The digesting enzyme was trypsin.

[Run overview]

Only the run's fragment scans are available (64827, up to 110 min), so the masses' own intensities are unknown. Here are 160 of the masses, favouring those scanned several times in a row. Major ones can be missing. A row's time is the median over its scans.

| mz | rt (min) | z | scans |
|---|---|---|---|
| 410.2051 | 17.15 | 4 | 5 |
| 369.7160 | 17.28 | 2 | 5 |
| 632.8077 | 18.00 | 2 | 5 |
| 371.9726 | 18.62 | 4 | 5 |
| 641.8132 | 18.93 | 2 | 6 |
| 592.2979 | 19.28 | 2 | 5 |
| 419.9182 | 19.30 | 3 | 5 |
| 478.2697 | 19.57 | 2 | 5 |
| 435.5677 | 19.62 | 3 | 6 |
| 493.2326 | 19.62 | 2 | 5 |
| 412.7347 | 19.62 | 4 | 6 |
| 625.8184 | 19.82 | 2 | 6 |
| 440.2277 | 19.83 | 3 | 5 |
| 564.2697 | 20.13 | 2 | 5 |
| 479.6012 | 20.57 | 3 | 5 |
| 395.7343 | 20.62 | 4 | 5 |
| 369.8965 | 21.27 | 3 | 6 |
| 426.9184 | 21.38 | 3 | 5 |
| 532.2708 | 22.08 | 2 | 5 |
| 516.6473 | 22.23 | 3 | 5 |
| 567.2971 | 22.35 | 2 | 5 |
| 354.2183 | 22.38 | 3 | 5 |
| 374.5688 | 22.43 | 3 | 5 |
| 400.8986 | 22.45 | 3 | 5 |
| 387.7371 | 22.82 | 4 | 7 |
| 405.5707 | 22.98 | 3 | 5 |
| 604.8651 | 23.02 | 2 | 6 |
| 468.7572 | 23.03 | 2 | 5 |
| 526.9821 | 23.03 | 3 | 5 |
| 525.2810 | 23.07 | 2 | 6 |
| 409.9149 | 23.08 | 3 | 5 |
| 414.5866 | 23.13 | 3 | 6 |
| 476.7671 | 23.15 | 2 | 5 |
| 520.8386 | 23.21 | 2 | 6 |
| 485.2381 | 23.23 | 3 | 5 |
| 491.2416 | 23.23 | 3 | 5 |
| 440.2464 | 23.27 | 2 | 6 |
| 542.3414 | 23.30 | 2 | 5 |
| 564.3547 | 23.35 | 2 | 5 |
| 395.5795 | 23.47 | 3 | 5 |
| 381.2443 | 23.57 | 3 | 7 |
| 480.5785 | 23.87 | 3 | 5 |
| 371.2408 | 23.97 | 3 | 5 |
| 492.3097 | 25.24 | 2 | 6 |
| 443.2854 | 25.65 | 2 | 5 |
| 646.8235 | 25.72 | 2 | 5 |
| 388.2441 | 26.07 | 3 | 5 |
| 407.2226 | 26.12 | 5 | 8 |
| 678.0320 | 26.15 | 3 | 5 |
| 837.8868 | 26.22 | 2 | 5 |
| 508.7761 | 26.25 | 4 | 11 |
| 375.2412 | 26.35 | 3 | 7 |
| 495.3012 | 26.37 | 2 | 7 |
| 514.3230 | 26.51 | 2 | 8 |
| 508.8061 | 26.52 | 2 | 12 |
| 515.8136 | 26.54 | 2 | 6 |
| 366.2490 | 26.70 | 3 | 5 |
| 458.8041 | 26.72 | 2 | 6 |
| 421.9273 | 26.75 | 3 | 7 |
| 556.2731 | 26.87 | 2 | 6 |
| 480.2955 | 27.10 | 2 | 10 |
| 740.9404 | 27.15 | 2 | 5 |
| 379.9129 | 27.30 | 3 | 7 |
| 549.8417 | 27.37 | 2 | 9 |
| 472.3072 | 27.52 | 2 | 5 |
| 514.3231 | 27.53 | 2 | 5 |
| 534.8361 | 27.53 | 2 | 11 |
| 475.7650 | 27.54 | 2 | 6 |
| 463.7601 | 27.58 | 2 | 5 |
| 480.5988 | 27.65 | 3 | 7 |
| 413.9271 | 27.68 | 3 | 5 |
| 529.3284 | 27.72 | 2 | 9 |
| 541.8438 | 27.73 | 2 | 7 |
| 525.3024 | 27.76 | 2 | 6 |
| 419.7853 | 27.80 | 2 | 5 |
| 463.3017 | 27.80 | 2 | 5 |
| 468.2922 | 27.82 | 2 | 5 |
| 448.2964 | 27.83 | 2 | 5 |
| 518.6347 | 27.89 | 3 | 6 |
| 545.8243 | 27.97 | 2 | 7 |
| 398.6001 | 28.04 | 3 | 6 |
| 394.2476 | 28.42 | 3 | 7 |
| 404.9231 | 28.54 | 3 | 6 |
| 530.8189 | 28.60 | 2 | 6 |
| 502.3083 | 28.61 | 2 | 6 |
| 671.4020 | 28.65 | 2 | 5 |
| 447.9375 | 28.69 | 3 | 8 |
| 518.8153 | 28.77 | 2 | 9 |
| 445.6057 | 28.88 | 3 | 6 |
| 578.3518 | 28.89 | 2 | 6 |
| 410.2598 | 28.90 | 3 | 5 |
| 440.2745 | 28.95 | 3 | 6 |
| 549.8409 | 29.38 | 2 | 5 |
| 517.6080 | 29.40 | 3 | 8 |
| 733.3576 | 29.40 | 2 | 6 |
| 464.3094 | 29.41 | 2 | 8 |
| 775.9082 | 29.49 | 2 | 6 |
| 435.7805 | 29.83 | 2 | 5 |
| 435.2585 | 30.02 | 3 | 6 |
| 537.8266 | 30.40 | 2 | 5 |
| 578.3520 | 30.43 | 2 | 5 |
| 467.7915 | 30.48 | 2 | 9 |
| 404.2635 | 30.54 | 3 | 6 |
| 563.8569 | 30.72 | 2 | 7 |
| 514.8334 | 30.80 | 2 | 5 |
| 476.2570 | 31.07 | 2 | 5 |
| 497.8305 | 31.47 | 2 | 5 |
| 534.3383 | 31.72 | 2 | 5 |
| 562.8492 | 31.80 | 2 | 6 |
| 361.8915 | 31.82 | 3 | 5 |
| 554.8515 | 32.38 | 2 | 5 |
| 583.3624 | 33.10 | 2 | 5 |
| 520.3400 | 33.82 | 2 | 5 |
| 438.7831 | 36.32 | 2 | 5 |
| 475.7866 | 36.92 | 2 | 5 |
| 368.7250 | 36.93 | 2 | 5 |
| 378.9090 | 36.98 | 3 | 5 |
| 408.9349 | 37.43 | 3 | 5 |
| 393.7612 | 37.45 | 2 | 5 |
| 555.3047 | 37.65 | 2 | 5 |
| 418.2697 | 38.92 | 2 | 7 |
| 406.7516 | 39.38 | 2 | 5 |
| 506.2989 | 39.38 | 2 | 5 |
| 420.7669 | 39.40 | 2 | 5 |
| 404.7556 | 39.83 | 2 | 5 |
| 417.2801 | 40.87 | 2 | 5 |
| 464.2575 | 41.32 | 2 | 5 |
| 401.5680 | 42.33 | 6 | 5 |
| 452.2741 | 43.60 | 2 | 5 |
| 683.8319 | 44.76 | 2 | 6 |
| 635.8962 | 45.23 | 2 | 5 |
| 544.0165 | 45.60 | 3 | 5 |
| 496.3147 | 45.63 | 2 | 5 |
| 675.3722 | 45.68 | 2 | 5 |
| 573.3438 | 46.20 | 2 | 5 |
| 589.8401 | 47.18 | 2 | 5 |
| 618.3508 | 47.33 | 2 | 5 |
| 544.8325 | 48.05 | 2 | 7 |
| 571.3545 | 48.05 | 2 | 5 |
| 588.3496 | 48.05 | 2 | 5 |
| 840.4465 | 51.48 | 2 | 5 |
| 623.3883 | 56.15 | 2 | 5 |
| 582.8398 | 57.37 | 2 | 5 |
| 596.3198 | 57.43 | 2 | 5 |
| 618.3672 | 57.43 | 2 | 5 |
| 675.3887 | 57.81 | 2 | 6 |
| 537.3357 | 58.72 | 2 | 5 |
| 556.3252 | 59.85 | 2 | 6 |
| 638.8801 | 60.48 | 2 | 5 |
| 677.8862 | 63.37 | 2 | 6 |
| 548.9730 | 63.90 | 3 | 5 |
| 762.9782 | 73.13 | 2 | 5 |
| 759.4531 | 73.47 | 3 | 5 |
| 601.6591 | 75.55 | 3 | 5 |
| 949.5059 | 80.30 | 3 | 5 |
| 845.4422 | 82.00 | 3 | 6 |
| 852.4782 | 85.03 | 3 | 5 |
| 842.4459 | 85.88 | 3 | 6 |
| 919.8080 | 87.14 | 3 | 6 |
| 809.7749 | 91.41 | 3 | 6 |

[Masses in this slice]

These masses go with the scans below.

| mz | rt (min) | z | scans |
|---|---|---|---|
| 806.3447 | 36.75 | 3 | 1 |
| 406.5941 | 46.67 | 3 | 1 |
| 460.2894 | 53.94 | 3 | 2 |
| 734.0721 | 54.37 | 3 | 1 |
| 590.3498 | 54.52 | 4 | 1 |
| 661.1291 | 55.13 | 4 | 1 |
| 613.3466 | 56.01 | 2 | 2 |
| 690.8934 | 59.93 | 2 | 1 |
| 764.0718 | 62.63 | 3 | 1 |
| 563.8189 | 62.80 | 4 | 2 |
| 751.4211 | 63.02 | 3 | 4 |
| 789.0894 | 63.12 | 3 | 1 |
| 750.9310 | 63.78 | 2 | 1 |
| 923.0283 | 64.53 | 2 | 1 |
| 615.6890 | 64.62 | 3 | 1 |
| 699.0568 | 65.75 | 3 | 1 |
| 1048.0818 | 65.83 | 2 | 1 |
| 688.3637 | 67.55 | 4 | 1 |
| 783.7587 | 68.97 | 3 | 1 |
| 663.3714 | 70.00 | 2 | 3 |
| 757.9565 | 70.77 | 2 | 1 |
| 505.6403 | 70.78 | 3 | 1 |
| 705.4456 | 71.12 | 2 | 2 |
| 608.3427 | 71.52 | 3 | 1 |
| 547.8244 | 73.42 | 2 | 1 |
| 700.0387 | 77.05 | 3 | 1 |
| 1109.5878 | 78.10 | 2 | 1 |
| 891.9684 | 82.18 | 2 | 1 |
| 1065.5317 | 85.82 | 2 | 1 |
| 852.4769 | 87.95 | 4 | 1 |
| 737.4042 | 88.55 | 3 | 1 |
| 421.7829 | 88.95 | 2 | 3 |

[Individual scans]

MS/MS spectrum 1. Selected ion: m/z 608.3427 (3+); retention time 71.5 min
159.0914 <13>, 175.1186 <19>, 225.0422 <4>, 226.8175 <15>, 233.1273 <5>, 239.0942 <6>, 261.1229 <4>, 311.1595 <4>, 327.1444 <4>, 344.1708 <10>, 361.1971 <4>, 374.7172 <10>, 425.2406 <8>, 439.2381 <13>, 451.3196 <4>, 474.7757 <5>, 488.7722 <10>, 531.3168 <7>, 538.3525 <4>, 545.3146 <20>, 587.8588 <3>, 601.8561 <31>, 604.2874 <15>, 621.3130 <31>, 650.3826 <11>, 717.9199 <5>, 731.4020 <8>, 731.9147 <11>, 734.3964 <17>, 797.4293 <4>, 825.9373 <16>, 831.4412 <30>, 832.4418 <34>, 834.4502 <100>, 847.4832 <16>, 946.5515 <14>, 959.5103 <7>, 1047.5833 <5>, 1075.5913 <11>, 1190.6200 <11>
Peak assignments:
mz,ion
175.12,y1 +R
361.20,y2 +W
621.31,y4 +PY
311.16,y4^2
734.40,y5 +L
847.48,y6 +I
946.55,y7 +V
1075.59,y8 +E
1190.62,y9 +D
374.72,b4^2
439.24,b5^2 +E
488.77,b6^2 +V
545.31,b7^2 +I
601.86,b8^2 +L
650.38,b9^2 +P
731.91,b10^2 +Y
344.17,y2-NH3
604.29,y4-NH3
731.40,b4-NH3
959.51,b6-NH3
233.13,internal PY-CO
261.12,internal PY
159.09,Imm-W
Proposed sequence: [TMTpro]-TARDEVILPYWR (99%)

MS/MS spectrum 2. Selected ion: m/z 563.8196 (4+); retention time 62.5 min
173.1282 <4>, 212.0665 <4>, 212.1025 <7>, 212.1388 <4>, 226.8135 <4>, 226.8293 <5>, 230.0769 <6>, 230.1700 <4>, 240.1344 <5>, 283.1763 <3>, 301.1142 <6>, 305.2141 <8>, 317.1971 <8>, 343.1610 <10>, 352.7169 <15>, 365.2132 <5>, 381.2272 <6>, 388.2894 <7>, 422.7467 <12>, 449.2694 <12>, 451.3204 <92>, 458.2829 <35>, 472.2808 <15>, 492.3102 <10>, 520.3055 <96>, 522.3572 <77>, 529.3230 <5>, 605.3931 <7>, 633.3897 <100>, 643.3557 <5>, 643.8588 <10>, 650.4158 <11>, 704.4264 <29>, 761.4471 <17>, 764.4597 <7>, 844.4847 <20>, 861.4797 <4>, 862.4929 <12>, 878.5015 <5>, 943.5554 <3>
Peak assignments:
mz,ion
451.32,y1 +K[TMTpro]
522.36,y2 +A
650.42,y3 +Q
764.46,y4 +N
878.50,y5 +N
449.27,b2 +[TMTpro]-SG
520.31,b3 +A
633.39,b4 +L
704.43,b5 +A
761.45,b6 +G
862.49,b7 +T
317.20,y3-NH3^2
861.48,y5-NH3
844.48,b7-H2O
943.56,b8-H2O
492.31,a3
605.39,a4
230.08,internal ND
301.11,internal NDA
343.16,internal LND
305.21,whole tag
Proposed sequence: [TMTpro]-SGALAGTVLNDANNQAK[TMTpro] (99%)

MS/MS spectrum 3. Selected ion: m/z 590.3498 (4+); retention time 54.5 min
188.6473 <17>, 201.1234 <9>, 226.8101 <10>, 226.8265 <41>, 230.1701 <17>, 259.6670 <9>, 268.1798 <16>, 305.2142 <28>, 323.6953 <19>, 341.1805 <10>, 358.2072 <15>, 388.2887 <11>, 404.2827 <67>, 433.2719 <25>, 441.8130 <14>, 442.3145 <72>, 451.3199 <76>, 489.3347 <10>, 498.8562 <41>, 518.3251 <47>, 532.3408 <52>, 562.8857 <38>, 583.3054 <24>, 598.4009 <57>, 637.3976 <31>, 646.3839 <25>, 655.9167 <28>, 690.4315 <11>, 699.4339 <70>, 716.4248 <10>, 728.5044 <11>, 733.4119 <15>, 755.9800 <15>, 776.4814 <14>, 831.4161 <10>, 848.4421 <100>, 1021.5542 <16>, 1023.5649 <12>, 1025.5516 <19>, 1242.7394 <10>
Peak assignments:
mz,ion
451.32,y1 +K[TMTpro]
442.31,y2^2 +K[TMTpro]
498.86,y3^2 +I
562.89,y4^2 +Q
598.40,y5^2 +A
655.92,y6^2 +D
699.43,y7^2 +S
755.98,y8^2 +I
404.28,b1 +[TMTpro]-V
518.33,b2 +N
646.38,b3 +Q
733.41,b4 +S
848.44,b5 +D
690.43,y7-H2O^2
831.42,b5-NH3
201.12,internal IS
305.21,whole tag
Proposed sequence: [TMTpro]-VNQSDISDAQIK[TMTpro]K[TMTpro] (99%)

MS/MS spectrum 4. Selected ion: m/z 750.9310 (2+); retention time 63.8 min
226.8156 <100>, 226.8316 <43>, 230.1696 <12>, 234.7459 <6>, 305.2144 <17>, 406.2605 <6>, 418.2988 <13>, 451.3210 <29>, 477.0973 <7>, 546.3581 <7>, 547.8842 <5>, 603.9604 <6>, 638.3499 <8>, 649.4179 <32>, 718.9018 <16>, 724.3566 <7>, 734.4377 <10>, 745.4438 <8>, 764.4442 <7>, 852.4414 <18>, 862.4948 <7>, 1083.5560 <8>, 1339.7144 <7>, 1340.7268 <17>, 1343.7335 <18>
Peak assignments:
mz,ion
451.32,y1 +K[TMTpro]
649.42,y3 +PT
764.44,y4 +D
1083.56,y7 +GFD
418.30,b1 +[TMTpro]-L
852.44,b5
305.21,whole tag
Proposed sequence: [TMTpro]-LGFDDPTK[TMTpro] (65%)

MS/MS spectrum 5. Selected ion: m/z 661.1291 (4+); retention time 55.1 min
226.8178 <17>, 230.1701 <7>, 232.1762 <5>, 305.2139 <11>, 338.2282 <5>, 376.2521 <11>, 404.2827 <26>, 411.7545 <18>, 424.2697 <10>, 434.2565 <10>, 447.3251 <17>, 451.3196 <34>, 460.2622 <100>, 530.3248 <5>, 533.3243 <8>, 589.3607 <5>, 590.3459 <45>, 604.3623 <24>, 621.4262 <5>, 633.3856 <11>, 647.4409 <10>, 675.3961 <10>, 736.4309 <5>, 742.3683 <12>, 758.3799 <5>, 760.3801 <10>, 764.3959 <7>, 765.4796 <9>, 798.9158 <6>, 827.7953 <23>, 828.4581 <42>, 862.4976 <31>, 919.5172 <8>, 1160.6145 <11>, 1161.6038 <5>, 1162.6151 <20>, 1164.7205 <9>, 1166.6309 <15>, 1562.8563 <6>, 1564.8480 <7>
Peak assignments: nothing assigned
Proposed sequence: no peptide assigned

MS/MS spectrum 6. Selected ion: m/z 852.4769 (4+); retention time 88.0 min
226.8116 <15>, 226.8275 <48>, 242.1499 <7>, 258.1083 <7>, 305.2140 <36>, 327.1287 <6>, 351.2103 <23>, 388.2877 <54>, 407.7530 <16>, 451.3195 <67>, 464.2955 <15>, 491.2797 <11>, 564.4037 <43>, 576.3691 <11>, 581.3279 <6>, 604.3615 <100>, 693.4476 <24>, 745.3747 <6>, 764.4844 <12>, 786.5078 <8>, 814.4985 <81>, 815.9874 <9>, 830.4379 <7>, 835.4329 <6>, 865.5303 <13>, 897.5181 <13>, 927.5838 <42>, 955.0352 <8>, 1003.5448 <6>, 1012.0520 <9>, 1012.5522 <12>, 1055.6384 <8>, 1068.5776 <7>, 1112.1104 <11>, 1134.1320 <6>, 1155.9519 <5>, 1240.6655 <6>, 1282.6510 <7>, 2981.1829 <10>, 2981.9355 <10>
Peak assignments:
mz,ion
451.32,y1 +K[TMTpro]
564.40,y2 +I
693.45,y3 +E
764.48,y4 +A
865.53,y5 +T
815.99,y9^2
897.52,y10^2 +Y
955.04,y11^2 +D
1012.05,y12^2 +N
1112.11,y14^2 +SL
1240.67,y16^2 +QE
491.28,b2 +[TMTpro]-EG
604.36,b3 +L
814.50,b5 +PL
927.58,b6 +L
1055.64,b7 +Q
1003.54,y12-NH3^2
576.37,a3
786.51,a5
242.15,internal LQ
258.11,internal QE
581.33,internal PLLQE
305.21,whole tag
1012.55,y12^2 isotope
Proposed sequence: [TMTpro]-EGLPLLQESLNDYK[TMTpro]GFETAEIK[TMTpro] (99%)

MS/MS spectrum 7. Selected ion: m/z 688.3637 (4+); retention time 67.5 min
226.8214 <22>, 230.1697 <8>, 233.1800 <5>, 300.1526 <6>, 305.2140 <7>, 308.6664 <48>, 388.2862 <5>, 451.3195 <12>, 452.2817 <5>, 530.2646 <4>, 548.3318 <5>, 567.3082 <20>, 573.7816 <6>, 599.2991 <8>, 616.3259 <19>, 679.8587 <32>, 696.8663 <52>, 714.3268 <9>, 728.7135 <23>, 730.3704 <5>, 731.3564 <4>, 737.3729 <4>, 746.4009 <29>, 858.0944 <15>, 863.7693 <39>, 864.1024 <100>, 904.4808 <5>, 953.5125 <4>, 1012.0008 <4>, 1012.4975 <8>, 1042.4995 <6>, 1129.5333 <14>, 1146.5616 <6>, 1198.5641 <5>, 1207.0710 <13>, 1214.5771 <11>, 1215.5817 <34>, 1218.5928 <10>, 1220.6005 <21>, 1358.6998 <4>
Peak assignments:
mz,ion
616.33,y5
308.67,y5^2
731.36,y6 +D
530.26,y9^2 +SLQ
1146.56,y10 +S
573.78,y10^2
1358.70,y12 +VI
679.86,y12^2
737.37,y13^2 +D
728.71,y16^3 +YDK[TMTpro]
452.28,b1 +[TMTpro]-F
567.31,b2 +D
730.37,b3 +Y
696.87,b6^2 +DK[TMTpro]D
746.40,b7^2 +V
599.30,y5-NH3
300.15,y5-NH3^2
714.33,y6-NH3
1042.50,y9-NH3
1129.53,y10-NH3
548.33,internal DK[TMTpro]
305.21,whole tag
Proposed sequence: [TMTpro]-FDYDK[TMTpro]DVISSLQDNNGRR (99%)

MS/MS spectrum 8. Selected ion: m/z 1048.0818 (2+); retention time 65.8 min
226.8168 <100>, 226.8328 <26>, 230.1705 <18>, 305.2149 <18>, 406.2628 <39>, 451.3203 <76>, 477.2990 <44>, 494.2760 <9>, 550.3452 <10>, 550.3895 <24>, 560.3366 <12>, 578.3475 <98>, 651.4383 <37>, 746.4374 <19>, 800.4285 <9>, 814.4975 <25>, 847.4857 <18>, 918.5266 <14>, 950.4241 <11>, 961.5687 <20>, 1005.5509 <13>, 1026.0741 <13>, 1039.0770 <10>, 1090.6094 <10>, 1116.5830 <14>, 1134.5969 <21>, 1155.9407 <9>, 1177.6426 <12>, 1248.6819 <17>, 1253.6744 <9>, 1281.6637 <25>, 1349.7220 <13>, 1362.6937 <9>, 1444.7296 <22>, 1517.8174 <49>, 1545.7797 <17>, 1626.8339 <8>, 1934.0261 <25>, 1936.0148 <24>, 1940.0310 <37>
Peak assignments:
mz,ion
451.32,y1 +K[TMTpro]
550.39,y2 +V
651.44,y3 +T
814.50,y4 +Y
961.57,y5 +F
1090.61,y6 +Q[Deamidated]
1177.64,y7 +S
1248.68,y8 +A
1349.72,y9 +T
1517.82,y11 +PA
406.26,b1 +[TMTpro]-T
477.30,b2 +A
578.35,b3 +T
746.44,b5 +PA
847.49,b6 +T
918.53,b7 +A
1005.55,b8 +S
1134.60,b9 +Q[Deamidated]
1281.66,b10 +F
1444.73,b11 +Y
1545.78,b12 +T
560.34,b3-H2O
1116.58,b9-H2O
1626.83,b13-H2O
1253.67,a10
1039.08,prec-H2O^2
305.21,whole tag
Proposed sequence: [TMTpro]-TATPATASQ[Deamidated]FYTVK[TMTpro] (99%)

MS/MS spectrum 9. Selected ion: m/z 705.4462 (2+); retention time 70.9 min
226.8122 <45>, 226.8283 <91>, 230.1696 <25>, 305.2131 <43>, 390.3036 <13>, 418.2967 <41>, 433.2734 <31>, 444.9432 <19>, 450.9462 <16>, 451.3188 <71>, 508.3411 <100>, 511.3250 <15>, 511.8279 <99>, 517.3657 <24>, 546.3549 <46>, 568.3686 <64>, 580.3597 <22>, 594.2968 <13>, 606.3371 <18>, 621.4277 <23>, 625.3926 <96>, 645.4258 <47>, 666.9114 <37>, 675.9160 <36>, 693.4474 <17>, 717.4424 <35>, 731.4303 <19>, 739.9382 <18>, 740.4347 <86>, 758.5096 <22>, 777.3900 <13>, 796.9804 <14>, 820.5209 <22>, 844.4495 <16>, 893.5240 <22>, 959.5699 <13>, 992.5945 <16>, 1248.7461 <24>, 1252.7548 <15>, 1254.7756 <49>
Peak assignments:
mz,ion
451.32,y1 +K[TMTpro]
580.36,y2 +E
693.45,y3 +L
893.52,y5 +AE
992.59,y6 +V
418.30,b1 +[TMTpro]-L
517.37,b2 +V
717.44,b4 +AE
959.57,b6 +LE
390.30,a1
305.21,whole tag
Proposed sequence: [TMTpro]-LVAELEK[TMTpro] (98%)

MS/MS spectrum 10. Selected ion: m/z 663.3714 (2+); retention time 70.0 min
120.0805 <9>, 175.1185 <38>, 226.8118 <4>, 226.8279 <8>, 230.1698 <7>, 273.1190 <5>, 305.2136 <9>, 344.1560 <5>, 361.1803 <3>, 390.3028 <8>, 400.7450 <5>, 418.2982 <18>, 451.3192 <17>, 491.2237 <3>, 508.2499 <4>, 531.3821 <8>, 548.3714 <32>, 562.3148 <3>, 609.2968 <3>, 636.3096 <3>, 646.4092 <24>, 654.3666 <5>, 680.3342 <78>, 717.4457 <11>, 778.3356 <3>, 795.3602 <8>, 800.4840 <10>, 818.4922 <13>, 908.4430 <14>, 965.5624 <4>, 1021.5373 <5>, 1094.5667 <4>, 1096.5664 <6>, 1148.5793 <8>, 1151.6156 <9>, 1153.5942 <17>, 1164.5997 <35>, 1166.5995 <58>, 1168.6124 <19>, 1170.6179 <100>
Peak assignments:
mz,ion
175.12,y1 +R
361.18,y3 +AD
508.25,y4 +F
609.30,y5 +T
680.33,y6 +A
795.36,y7 +D
908.44,y8 +I
418.30,b1 +[TMTpro]-L
531.38,b2 +I
646.41,b3 +D
717.45,b4 +A
818.49,b5 +T
965.56,b6 +F
1151.62,b8 +AD
273.12,y2-NH3
344.16,y3-NH3
491.22,y4-NH3
778.34,y7-NH3
800.48,b5-H2O
390.30,a1
654.37,prec-H2O^2
120.08,Imm-F
305.21,whole tag
Proposed sequence: [TMTpro]-LIDATFADR (99%)

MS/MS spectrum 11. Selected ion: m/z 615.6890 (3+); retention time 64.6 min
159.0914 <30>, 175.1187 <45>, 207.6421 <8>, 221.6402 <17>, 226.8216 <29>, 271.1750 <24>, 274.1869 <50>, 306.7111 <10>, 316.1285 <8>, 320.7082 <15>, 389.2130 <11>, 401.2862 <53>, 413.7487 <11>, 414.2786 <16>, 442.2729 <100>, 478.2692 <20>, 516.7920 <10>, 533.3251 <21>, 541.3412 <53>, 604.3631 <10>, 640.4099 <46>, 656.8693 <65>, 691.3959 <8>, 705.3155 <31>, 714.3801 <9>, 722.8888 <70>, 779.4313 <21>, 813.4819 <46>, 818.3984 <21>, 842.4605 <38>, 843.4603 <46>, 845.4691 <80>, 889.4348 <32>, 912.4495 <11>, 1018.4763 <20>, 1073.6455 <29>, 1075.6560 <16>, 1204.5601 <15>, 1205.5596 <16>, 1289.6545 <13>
Peak assignments:
mz,ion
175.12,y1 +R
401.29,y3 +LL
813.48,y7
656.87,y12^2
714.38,y13^2 +D
533.33,b2 +[TMTpro]-ID
604.36,b3 +A
691.40,b4 +S
516.79,b7^2 +QGR
722.89,b11^2
779.43,b12^2 +L
271.18,y2-NH3
Proposed sequence: [TMTpro]-IDASQGRPSIDLLR (99%)
Probable second peptide in the scan: [TMTpro]-HVVWEALSNDDVR (3+), giving y2 274.19, y3 389.21, b2 541.34, b3 640.41, y6 705.32, y7 818.40, y8 889.43, y9 1018.48, y10 1204.56

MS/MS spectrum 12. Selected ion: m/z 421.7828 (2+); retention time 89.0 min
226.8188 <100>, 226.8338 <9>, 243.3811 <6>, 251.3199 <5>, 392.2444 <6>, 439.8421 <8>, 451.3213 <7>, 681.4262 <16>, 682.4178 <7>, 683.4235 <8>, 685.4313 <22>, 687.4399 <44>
Peak assignments: nothing assigned
Proposed sequence: no confident match

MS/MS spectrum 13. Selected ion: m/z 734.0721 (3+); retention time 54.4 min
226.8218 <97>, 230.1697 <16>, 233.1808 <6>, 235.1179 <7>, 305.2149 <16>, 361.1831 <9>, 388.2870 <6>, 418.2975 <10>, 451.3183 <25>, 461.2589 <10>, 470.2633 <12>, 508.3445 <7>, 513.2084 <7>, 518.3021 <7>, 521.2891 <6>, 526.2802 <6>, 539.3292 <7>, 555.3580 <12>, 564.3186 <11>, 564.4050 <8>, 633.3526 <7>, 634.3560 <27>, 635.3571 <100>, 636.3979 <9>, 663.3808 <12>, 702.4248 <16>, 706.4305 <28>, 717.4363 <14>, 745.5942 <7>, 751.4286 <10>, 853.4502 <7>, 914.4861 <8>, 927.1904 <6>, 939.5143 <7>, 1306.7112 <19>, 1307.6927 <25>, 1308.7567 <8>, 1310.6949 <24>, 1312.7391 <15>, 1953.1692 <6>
Peak assignments:
mz,ion
451.32,y1 +K[TMTpro]
508.34,y2 +G
636.40,y4 +AG
751.43,y5 +D
914.49,y6 +Y
526.28,y7^2 +H
418.30,b1 +[TMTpro]-L
555.36,b2 +H
939.51,b6
470.26,b6^2
461.26,b6-H2O^2
305.21,whole tag
Proposed sequence: [TMTpro]-LHPDATLPHYDAGGK[TMTpro] (99%)

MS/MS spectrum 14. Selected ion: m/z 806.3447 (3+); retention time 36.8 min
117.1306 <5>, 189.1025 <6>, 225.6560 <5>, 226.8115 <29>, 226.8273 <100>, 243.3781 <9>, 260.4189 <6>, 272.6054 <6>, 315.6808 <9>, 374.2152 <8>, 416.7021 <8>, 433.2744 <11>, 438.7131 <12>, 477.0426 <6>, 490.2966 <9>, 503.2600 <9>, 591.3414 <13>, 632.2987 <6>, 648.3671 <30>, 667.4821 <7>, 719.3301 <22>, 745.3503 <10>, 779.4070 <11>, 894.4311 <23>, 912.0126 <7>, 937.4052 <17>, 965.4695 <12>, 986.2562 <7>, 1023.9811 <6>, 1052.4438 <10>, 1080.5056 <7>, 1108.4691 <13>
Peak assignments: nothing assigned
Proposed sequence: no confident match

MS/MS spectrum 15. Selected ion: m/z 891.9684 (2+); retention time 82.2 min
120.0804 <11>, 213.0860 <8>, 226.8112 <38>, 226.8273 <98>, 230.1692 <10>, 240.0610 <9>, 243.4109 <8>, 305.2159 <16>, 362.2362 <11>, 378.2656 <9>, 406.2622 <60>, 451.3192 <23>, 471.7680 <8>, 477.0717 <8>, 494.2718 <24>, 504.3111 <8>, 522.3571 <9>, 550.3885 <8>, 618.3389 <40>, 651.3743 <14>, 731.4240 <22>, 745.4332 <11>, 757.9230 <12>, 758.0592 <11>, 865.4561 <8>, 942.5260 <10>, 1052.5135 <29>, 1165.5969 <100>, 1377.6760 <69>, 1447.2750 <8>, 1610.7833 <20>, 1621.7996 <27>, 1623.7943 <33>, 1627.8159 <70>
Peak assignments:
mz,ion
494.27,y4
1052.51,y9
1165.60,y10 +L
1377.68,y12 +PD
406.26,b1 +[TMTpro]-T
618.34,b3 +PD
731.42,b4 +L
942.53,b6 +PN
378.27,a1
213.09,internal PD
120.08,Imm-F
305.22,whole tag
Proposed sequence: [TMTpro]-TPDLPNFAETFAR (90%)

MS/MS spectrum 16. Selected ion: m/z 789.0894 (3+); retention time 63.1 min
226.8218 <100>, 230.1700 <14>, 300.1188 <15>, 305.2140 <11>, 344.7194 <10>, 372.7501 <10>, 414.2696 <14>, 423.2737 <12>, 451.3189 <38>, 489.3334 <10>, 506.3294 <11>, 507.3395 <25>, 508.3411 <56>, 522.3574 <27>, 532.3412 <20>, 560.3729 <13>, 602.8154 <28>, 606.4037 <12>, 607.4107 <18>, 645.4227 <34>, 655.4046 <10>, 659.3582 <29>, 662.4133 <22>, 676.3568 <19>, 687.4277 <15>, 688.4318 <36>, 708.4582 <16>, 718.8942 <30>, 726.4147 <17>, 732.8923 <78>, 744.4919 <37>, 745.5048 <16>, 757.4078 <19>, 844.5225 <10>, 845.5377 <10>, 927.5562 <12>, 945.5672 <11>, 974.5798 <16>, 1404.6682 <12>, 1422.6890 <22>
Peak assignments:
mz,ion
451.32,y1 +K[TMTpro]
522.36,y2 +A
726.41,y4 +GM[Oxidation]
532.34,b2 +[TMTpro]-VQ
645.42,b3 +I
744.49,b4 +V
845.54,b5 +T
974.58,b6 +E
662.41,y4-CH4SO
305.21,whole tag
Proposed sequence: [TMTpro]-VQIVTESAYDTQGM[Oxidation]AK[TMTpro] (99%)

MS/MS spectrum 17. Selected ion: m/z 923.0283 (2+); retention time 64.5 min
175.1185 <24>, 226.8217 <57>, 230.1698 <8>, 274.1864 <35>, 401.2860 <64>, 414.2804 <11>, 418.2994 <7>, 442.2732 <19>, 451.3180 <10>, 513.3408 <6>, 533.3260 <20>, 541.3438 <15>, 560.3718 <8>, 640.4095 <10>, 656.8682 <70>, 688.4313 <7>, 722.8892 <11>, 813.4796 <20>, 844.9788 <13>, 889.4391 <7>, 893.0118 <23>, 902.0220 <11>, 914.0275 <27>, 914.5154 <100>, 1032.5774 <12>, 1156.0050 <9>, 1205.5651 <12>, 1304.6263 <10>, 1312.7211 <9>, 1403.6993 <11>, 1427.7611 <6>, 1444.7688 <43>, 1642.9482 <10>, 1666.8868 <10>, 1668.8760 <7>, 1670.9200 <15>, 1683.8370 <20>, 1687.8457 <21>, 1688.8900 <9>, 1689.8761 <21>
Same neutral mass as scan 11, in a different charge state and at about the same time. Shared peaks include that scan's b2, b11^2, y1, y3, y7 and y12^2.
Peak assignments:
mz,ion
175.12,y1 +R
401.29,y3 +LL
813.48,y7
1312.72,y12
656.87,y12^2
1427.76,y13 +D
418.30,b1 +[TMTpro]-I
533.33,b2 +D
1032.58,b7
1444.77,b11
722.89,b11^2
1670.92,b13 +LL
1642.95,a13
914.03,prec-H2O^2
914.52,prec-NH3^2
Proposed sequence: [TMTpro]-IDASQGRPSIDLLR (90%)

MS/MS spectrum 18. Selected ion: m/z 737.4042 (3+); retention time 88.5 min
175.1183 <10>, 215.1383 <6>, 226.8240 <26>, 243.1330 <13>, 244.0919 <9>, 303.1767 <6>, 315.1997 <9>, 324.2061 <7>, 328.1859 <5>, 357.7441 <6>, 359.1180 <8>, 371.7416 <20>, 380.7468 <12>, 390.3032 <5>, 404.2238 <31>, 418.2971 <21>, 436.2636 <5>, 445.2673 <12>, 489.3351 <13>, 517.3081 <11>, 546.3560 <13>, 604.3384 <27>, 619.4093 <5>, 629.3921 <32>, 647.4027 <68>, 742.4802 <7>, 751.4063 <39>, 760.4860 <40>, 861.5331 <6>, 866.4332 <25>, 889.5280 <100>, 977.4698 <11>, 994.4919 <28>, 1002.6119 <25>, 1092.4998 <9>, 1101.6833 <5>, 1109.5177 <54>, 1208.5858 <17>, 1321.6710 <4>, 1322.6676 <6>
Peak assignments:
mz,ion
175.12,y1 +R
303.18,y2 +Q
404.22,y3 +T
517.31,y4 +I
604.34,y5 +S
751.41,y6 +F
866.43,y7 +D
994.49,y8 +Q
1109.52,y9 +D
1208.59,y10 +V
1321.67,y11 +L
418.30,b1 +[TMTpro]-I
489.34,b2 +A
546.36,b3 +G
647.40,b4 +T
760.49,b5 +L
889.53,b6 +E
1002.61,b7 +L
1101.68,b8 +V
977.47,y8-NH3
1092.50,y9-NH3
629.39,b4-H2O
742.48,b5-H2O
390.30,a1
619.41,a4
861.53,a6
215.14,internal TL
243.13,internal LE
244.09,internal DQ
328.19,internal LVD
359.12,internal DQD
1322.67,y11 isotope
Proposed sequence: [TMTpro]-IAGTLELVDQDFSITQR (99%)

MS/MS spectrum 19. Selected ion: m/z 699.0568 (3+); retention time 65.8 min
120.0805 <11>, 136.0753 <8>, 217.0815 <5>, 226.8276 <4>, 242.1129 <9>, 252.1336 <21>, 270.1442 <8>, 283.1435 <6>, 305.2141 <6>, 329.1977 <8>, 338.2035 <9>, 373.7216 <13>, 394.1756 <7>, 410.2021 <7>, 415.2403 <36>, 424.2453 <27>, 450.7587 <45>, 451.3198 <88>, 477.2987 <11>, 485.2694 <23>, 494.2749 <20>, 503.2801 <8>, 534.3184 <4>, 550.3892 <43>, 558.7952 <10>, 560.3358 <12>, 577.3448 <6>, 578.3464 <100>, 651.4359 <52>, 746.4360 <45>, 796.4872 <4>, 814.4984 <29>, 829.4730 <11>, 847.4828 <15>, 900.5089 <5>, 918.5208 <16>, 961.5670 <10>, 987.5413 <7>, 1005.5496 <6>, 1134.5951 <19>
The same neutral mass as scan 8, at another charge and at about the same time. Shared peaks include that scan's b7, b8, b9, y1, y2, y3, y4 and y5.
Peak assignments:
mz,ion
451.32,y1 +K[TMTpro]
550.39,y2 +V
651.44,y3 +T
814.50,y4 +Y
961.57,y5 +F
477.30,b2 +[TMTpro]-TA
578.35,b3 +T
746.44,b5 +PA
847.48,b6 +T
918.52,b7 +A
1005.55,b8 +S
1134.60,b9 +Q[Deamidated]
796.49,y4-H2O
560.34,b3-H2O
829.47,b6-H2O
900.51,b7-H2O
987.54,b8-H2O
217.08,internal SQ[Deamidated]
252.13,internal ATP-H2O
270.14,internal ATP
120.08,Imm-F
136.08,Imm-Y
305.21,whole tag
Proposed sequence: [TMTpro]-TATPATASQ[Deamidated]FYTVK[TMTpro] (99%)

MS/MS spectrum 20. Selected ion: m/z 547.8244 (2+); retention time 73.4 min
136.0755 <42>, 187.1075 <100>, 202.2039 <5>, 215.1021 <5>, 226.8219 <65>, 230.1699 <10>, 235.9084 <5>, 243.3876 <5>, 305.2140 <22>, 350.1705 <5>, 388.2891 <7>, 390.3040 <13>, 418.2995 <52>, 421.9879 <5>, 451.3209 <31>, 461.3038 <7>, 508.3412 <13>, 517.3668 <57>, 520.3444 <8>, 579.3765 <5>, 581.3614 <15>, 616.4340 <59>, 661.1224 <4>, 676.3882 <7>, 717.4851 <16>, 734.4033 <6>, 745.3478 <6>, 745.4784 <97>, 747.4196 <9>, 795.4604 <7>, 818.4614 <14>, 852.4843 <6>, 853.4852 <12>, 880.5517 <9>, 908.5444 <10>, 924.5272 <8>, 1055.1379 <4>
Peak assignments:
mz,ion
187.11,y2 +PA
350.17,y3 +Y
418.30,b1 +[TMTpro]-L
517.37,b2 +V
616.43,b3 +V
745.48,b4 +E
908.54,b5 +Y
390.30,a1
717.49,a4
880.55,a5
136.08,Imm-Y
305.21,whole tag
Proposed sequence: [TMTpro]-LVVEYPA (95%)

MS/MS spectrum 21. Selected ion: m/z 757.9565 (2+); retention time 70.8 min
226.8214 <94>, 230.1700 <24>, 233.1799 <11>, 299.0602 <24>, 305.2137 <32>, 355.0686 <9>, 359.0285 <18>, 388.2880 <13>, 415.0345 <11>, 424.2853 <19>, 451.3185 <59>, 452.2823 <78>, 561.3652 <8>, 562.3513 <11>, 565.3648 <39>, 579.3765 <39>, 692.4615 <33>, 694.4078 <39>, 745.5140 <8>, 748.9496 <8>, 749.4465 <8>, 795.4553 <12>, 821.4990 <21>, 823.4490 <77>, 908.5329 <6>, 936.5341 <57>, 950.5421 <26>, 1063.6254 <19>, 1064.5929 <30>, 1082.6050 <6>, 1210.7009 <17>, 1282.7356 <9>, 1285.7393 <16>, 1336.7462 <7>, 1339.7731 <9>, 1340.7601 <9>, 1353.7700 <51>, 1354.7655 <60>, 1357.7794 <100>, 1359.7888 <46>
Peak assignments:
mz,ion
451.32,y1 +K[TMTpro]
579.38,y2 +Q
692.46,y3 +I
821.50,y4 +E
950.54,y5 +E
1063.63,y6 +I
452.28,b1 +[TMTpro]-F
565.36,b2 +I
694.41,b3 +E
823.45,b4 +E
936.53,b5 +I
1064.59,b6 +Q
561.37,y2-H2O
562.35,y2-NH3
424.29,a1
795.46,a4
908.53,a5
748.95,prec-H2O^2
749.45,prec-NH3^2
305.21,whole tag
Proposed sequence: [TMTpro]-FIEEIQK[TMTpro] (95%)

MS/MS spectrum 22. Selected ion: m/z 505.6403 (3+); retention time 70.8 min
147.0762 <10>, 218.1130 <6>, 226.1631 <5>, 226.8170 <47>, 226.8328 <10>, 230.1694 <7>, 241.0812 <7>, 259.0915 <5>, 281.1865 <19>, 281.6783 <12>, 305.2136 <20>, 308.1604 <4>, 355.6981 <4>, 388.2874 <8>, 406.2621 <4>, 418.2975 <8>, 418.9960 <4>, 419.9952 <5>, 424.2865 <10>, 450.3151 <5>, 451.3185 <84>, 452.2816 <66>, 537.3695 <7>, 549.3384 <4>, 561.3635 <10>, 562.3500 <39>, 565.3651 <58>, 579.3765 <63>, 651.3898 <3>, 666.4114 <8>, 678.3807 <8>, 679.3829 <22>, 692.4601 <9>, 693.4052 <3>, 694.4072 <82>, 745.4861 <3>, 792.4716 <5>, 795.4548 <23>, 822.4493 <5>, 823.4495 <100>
Same neutral mass as scan 21, in a different charge state and at about the same time. Shared peaks include that scan's b1, b2, b3, b4, y1, y2 and y3.
Peak assignments:
mz,ion
451.32,y1 +K[TMTpro]
226.16,y1^2
579.38,y2 +Q
692.46,y3 +I
452.28,b1 +[TMTpro]-F
565.37,b2 +I
694.41,b3 +E
823.45,b4 +E
561.36,y2-H2O
562.35,y2-NH3
281.68,y2-NH3^2
424.29,a1
537.37,a2
666.41,a3
795.45,a4
241.08,internal EE-H2O
259.09,internal EE
305.21,whole tag
Proposed sequence: [TMTpro]-FIEEIQK[TMTpro] (95%)

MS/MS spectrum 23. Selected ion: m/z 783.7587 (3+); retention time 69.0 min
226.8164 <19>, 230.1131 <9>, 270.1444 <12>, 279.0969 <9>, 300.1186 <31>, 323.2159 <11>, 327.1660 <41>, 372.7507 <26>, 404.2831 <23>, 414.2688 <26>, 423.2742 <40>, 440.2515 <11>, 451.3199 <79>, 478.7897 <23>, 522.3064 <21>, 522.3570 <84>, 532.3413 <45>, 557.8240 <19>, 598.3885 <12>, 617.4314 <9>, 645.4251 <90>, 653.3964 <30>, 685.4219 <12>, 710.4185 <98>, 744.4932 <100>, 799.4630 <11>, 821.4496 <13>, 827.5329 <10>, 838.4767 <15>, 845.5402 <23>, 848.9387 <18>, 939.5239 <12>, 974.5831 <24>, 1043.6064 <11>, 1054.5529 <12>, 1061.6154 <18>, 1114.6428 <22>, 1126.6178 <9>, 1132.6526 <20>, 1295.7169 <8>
Relative to scan 16, the neutral mass is about 15.99 Da lighter. The peaks in common include that scan's b2, b3, b4, b5, b6, y1 and y2. Shifted by that mass: scan 16's y4 to 710.42.
Peak assignments:
mz,ion
451.32,y1 +K[TMTpro]
522.36,y2 +A
653.40,y3 +M
710.42,y4 +G
838.48,y5 +Q
939.52,y6 +T
1054.55,y7 +D
404.28,b1 +[TMTpro]-V
532.34,b2 +Q
645.43,b3 +I
744.49,b4 +V
845.54,b5 +T
974.58,b6 +E
1061.62,b7 +S
1132.65,b8 +A
1295.72,b9 +Y
821.45,y5-NH3
827.53,b5-H2O
1043.61,b7-H2O
1114.64,b8-H2O
617.43,a3
230.11,internal TQ
279.10,internal YD
Proposed sequence: [TMTpro]-VQIVTESAYDTQGMAK[TMTpro] (99%)

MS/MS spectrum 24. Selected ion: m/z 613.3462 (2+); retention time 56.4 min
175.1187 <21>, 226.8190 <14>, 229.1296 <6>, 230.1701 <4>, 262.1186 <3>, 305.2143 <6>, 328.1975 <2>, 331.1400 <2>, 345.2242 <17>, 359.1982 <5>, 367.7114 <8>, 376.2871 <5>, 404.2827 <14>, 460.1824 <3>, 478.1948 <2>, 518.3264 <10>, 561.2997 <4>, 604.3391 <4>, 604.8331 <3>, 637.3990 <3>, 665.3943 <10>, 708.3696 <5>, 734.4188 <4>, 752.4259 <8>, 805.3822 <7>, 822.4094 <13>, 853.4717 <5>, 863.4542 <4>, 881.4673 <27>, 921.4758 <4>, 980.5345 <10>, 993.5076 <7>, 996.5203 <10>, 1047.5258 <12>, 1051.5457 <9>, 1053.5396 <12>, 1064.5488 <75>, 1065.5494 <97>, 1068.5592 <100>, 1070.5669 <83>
Peak assignments:
mz,ion
175.12,y1 +R
345.22,y3 +VA
561.30,y5 +SE
708.37,y6 +F
822.41,y7 +N
404.28,b1 +[TMTpro]-V
518.33,b2 +N
665.39,b3 +F
752.43,b4 +S
881.47,b5 +E
980.53,b6 +V
229.13,y2-NH3
328.20,y3-NH3
805.38,y7-NH3
734.42,b4-H2O
863.45,b5-H2O
376.29,a1
637.40,a3
853.47,a5
604.34,prec-H2O^2
604.83,prec-NH3^2
478.19,internal NFSE
305.21,whole tag
Proposed sequence: [TMTpro]-VNFSEVAR (99%)

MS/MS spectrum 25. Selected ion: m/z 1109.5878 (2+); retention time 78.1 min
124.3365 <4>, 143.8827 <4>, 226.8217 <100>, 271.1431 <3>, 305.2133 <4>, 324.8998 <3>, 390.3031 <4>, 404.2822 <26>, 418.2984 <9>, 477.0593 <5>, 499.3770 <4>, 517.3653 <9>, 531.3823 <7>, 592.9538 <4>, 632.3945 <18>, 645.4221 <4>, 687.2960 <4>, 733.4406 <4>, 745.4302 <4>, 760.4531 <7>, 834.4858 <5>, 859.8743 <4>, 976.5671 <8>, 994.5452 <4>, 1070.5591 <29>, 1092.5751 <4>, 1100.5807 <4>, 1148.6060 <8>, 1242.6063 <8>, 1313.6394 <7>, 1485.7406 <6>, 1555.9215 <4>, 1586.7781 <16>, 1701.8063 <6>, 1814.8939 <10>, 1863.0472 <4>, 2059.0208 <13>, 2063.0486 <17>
Peak assignments:
mz,ion
1070.56,y10
1242.61,y12 +GD
1313.64,y13 +A
1485.74,y15 +TA
1586.78,y16 +T
1701.81,y17 +D
1814.89,y18 +I
404.28,b1 +[TMTpro]-V
517.37,b2 +I
632.39,b3 +D
733.44,b4 +T
834.49,b5 +T
976.57,b7 +AA
1148.61,b9 +GD
1100.58,prec-H2O^2
305.21,whole tag
Proposed sequence: [TMTpro]-VIDTTAAGDSFSAGYLAVR (90%)

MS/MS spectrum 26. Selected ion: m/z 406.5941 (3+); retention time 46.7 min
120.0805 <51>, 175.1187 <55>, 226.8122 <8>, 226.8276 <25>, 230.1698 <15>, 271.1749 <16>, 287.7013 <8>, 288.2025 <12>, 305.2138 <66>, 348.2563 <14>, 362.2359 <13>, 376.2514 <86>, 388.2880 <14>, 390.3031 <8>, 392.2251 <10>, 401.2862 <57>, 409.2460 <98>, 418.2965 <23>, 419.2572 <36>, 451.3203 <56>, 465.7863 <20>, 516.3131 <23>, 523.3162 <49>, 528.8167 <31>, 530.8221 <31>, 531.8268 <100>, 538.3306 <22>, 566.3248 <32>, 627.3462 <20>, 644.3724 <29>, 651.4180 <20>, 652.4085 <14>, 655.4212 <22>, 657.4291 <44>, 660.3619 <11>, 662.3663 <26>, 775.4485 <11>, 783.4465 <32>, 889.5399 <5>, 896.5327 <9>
Peak assignments:
mz,ion
175.12,y1 +R
288.20,y2 +I
401.29,y3 +I
516.31,y4 +D
644.37,y5 +Q
418.30,b1 +[TMTpro]-I
287.70,b2^2 +R
409.25,b4^2 +QD
465.79,b5^2 +I
271.17,y2-NH3
627.35,y5-NH3
783.45,y6-NH3
392.23,y6-NH3^2
390.30,a1
305.21,whole tag
Proposed sequence: [TMTpro]-IRQDIIR (99%)

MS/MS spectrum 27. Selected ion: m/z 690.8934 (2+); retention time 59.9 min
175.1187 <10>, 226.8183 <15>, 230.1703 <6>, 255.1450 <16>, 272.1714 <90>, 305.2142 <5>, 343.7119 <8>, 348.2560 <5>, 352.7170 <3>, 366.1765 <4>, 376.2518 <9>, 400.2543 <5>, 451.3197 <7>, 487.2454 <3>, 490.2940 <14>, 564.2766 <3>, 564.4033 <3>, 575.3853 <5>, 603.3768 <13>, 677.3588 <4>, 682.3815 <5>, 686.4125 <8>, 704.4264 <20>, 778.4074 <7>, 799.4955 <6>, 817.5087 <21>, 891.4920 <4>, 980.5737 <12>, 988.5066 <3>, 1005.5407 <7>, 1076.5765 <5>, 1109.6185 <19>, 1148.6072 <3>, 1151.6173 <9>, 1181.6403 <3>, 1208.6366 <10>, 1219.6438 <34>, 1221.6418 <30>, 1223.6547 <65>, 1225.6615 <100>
Peak assignments:
mz,ion
175.12,y1 +R
272.17,y2 +P
564.28,y4 +YE
677.36,y5 +L
778.41,y6 +T
891.49,y7 +I
1005.54,y8 +N
376.25,b1 +[TMTpro]-A
490.29,b2 +N
603.38,b3 +I
704.43,b4 +T
817.51,b5 +L
980.57,b6 +Y
1109.62,b7 +E
255.15,y2-NH3
988.51,y8-NH3
686.41,b4-H2O
799.50,b5-H2O
348.26,a1
575.39,a3
682.38,prec-NH3^2
305.21,whole tag
Proposed sequence: [TMTpro]-ANITLYEPR (99%)

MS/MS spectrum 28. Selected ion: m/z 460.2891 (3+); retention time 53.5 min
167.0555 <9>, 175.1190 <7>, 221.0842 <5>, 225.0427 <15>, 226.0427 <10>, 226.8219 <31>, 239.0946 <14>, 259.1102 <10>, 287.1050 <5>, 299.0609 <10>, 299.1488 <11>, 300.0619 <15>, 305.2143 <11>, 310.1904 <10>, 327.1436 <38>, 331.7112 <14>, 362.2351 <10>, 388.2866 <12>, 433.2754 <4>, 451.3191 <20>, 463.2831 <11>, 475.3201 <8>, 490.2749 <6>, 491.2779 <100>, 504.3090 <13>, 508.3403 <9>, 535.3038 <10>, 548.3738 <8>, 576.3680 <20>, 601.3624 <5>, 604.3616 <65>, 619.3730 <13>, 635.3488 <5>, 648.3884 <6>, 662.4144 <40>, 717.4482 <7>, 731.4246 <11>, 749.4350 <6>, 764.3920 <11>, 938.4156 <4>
Peak assignments:
mz,ion
451.32,y1 +K[TMTpro]
548.37,y2 +P
662.41,y3 +N
331.71,y3^2
604.36,b3 +[TMTpro]-ALD
717.45,b4 +I
576.37,a3
305.21,whole tag
Proposed sequence: [TMTpro]-ALDINPK[TMTpro] (80%) or [TMTpro]-ADLINPK[TMTpro] (5%)

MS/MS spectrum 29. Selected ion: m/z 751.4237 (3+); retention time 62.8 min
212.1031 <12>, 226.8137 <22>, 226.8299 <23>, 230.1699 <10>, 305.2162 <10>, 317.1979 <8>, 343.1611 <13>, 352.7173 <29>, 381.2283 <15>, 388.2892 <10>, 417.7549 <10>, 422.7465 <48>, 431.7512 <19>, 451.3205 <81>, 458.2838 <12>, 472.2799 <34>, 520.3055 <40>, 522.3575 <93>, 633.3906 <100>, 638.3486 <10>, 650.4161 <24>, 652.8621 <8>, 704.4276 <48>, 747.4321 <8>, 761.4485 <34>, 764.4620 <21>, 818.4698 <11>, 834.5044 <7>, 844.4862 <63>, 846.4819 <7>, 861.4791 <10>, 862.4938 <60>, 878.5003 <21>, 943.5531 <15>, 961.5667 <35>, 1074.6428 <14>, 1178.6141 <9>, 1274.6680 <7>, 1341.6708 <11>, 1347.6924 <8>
The same neutral mass as scan 2, in a different charge state and at about the same time. The peaks in common include that scan's b5, b6, b7, y1, y2, y3, y4 and y5.
Peak assignments:
mz,ion
451.32,y1 +K[TMTpro]
522.36,y2 +A
650.42,y3 +Q
764.46,y4 +N
878.50,y5 +N
1178.61,y8 +NDA
520.31,b3 +[TMTpro]-SGA
633.39,b4 +L
704.43,b5 +A
761.45,b6 +G
862.49,b7 +T
961.57,b8 +V
1074.64,b9 +L
317.20,y3-NH3^2
747.43,y4-NH3
861.48,y5-NH3
1274.67,y9-NH3
844.49,b7-H2O
943.55,b8-H2O
834.50,a7
343.16,internal LND
305.22,whole tag
Proposed sequence: [TMTpro]-SGALAGTVLNDANNQAK[TMTpro] (99%)

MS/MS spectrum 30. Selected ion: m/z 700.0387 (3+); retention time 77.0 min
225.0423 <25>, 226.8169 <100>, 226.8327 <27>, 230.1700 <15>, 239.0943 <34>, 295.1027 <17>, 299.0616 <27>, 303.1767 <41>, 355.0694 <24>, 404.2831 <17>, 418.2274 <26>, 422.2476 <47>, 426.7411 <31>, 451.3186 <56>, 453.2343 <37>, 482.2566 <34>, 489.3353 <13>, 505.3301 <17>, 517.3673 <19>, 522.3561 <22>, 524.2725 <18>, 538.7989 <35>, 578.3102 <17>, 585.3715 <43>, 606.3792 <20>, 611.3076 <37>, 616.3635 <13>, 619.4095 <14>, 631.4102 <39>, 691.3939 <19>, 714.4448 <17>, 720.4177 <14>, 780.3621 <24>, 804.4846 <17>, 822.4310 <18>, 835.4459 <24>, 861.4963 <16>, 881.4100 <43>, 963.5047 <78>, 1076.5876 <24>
Peak assignments:
mz,ion
303.18,y2 +QR
780.36,y6
881.41,y7 +T
404.28,b1 +[TMTpro]-V
517.37,b2 +L
631.41,b3 +N
861.50,b5 +TE
714.44,b4-H2O
Proposed sequence: [TMTpro]-VLNTEAATLTSQFN[Deamidated]QR (65%)

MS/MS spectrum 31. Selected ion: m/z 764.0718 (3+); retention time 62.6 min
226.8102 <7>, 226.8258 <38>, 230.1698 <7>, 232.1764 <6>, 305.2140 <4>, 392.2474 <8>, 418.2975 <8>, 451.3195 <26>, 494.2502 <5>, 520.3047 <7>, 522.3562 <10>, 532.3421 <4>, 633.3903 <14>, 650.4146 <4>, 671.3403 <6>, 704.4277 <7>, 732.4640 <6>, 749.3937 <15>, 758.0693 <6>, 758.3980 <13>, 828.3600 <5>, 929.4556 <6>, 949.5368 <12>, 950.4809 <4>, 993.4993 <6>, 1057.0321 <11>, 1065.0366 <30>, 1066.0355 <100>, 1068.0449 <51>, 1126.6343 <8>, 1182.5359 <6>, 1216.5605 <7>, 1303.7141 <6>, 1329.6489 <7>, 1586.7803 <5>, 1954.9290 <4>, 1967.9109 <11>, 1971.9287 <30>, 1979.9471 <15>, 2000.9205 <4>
Relative to scan 2, the neutral mass is about 37.94 Da heavier. The peaks in common include that scan's b3, b4, b5, y1, y2 and y3.
Peak assignments:
mz,ion
451.32,y1 +K[TMTpro]
522.36,y2 +A
650.41,y3 +Q
949.54,y6 +ANN
1216.56,y8 +ND[Cation:K]
1329.65,y9 +L
1586.78,y12 +GTV
392.25,b1 +[TMTpro]-S
520.30,b3 +GA
633.39,b4 +L
704.43,b5 +A
758.07,prec-H2O^3
758.40,prec-NH3^3
305.21,whole tag
Proposed sequence: [TMTpro]-SGALAGTVLNDANNQAK[TMTpro] plus a potassium ion in place of a proton (+37.956 Da), site not determined (90%)

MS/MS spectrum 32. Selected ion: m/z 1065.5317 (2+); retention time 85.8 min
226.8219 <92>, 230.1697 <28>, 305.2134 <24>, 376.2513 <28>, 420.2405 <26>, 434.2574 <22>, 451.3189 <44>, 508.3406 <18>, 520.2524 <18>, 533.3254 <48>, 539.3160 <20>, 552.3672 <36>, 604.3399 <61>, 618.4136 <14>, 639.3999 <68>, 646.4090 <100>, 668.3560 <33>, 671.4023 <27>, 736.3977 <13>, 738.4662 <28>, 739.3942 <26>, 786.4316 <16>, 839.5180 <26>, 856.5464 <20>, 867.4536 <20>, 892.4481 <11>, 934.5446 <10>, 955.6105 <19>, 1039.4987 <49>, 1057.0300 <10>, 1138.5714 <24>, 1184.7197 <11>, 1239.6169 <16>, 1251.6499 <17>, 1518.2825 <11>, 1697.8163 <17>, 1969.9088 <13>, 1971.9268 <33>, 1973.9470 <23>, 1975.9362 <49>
Peak assignments:
mz,ion
604.34,y6
434.26,b1 +[TMTpro]-E
892.45,b5
1057.03,prec-NH3^2
305.21,whole tag
Proposed sequence: [TMTpro]-ESGWQGYWIDAASSLR (60%)
Probable second peptide in the scan: [TMTpro]-AYEAQGDVLYSIESFK[TMTpro]DYGK[TMTpro] (3+), giving y1 451.32, y2 508.34, b2 539.32, b3 668.36, y3 671.40, b4 739.39, y4 786.43, b5 867.45, b7 1039.50, b8 1138.57, b9 1251.65

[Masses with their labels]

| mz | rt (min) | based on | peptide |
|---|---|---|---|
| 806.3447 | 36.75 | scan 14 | unlabelled |
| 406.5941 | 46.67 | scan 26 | [TMTpro]-IRQDIIR |
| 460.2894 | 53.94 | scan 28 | [TMTpro]-ALDINPK[TMTpro] (uncertain) |
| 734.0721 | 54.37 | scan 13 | [TMTpro]-LHPDATLPHYDAGGK[TMTpro] |
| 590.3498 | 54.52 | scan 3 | [TMTpro]-VNQSDISDAQIK[TMTpro]K[TMTpro] |
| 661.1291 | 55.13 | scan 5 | unlabelled |
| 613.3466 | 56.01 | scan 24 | [TMTpro]-VNFSEVAR |
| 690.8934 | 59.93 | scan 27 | [TMTpro]-ANITLYEPR |
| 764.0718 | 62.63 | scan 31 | [TMTpro]-SGALAGTVLNDANNQAK[TMTpro] plus a potassium ion in place of a proton (+37.956 Da), site not determined |
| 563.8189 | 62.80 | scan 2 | [TMTpro]-SGALAGTVLNDANNQAK[TMTpro] |
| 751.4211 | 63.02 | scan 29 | [TMTpro]-SGALAGTVLNDANNQAK[TMTpro] |
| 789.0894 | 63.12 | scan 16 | [TMTpro]-VQIVTESAYDTQGM[Oxidation]AK[TMTpro] |
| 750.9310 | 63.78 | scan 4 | [TMTpro]-LGFDDPTK[TMTpro] (uncertain) |
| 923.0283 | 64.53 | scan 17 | [TMTpro]-IDASQGRPSIDLLR |
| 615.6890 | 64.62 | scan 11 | [TMTpro]-IDASQGRPSIDLLR |
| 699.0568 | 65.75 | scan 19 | [TMTpro]-TATPATASQ[Deamidated]FYTVK[TMTpro] |
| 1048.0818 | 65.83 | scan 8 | [TMTpro]-TATPATASQ[Deamidated]FYTVK[TMTpro] |
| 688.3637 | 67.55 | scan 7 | [TMTpro]-FDYDK[TMTpro]DVISSLQDNNGRR |
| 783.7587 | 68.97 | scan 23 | [TMTpro]-VQIVTESAYDTQGMAK[TMTpro] |
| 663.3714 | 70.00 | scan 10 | [TMTpro]-LIDATFADR |
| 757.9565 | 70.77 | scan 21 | [TMTpro]-FIEEIQK[TMTpro] |
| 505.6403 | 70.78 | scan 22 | [TMTpro]-FIEEIQK[TMTpro] |
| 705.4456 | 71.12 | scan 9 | [TMTpro]-LVAELEK[TMTpro] |
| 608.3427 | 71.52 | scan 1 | [TMTpro]-TARDEVILPYWR |
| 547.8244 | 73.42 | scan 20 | [TMTpro]-LVVEYPA |
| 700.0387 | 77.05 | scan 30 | [TMTpro]-VLNTEAATLTSQFN[Deamidated]QR (uncertain) |
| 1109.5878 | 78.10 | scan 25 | [TMTpro]-VIDTTAAGDSFSAGYLAVR |
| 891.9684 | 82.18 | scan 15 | [TMTpro]-TPDLPNFAETFAR |
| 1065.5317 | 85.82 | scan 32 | [TMTpro]-ESGWQGYWIDAASSLR (uncertain) |
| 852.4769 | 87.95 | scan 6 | [TMTpro]-EGLPLLQESLNDYK[TMTpro]GFETAEIK[TMTpro] |
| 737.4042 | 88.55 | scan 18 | [TMTpro]-IAGTLELVDQDFSITQR |
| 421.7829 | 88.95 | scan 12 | unlabelled |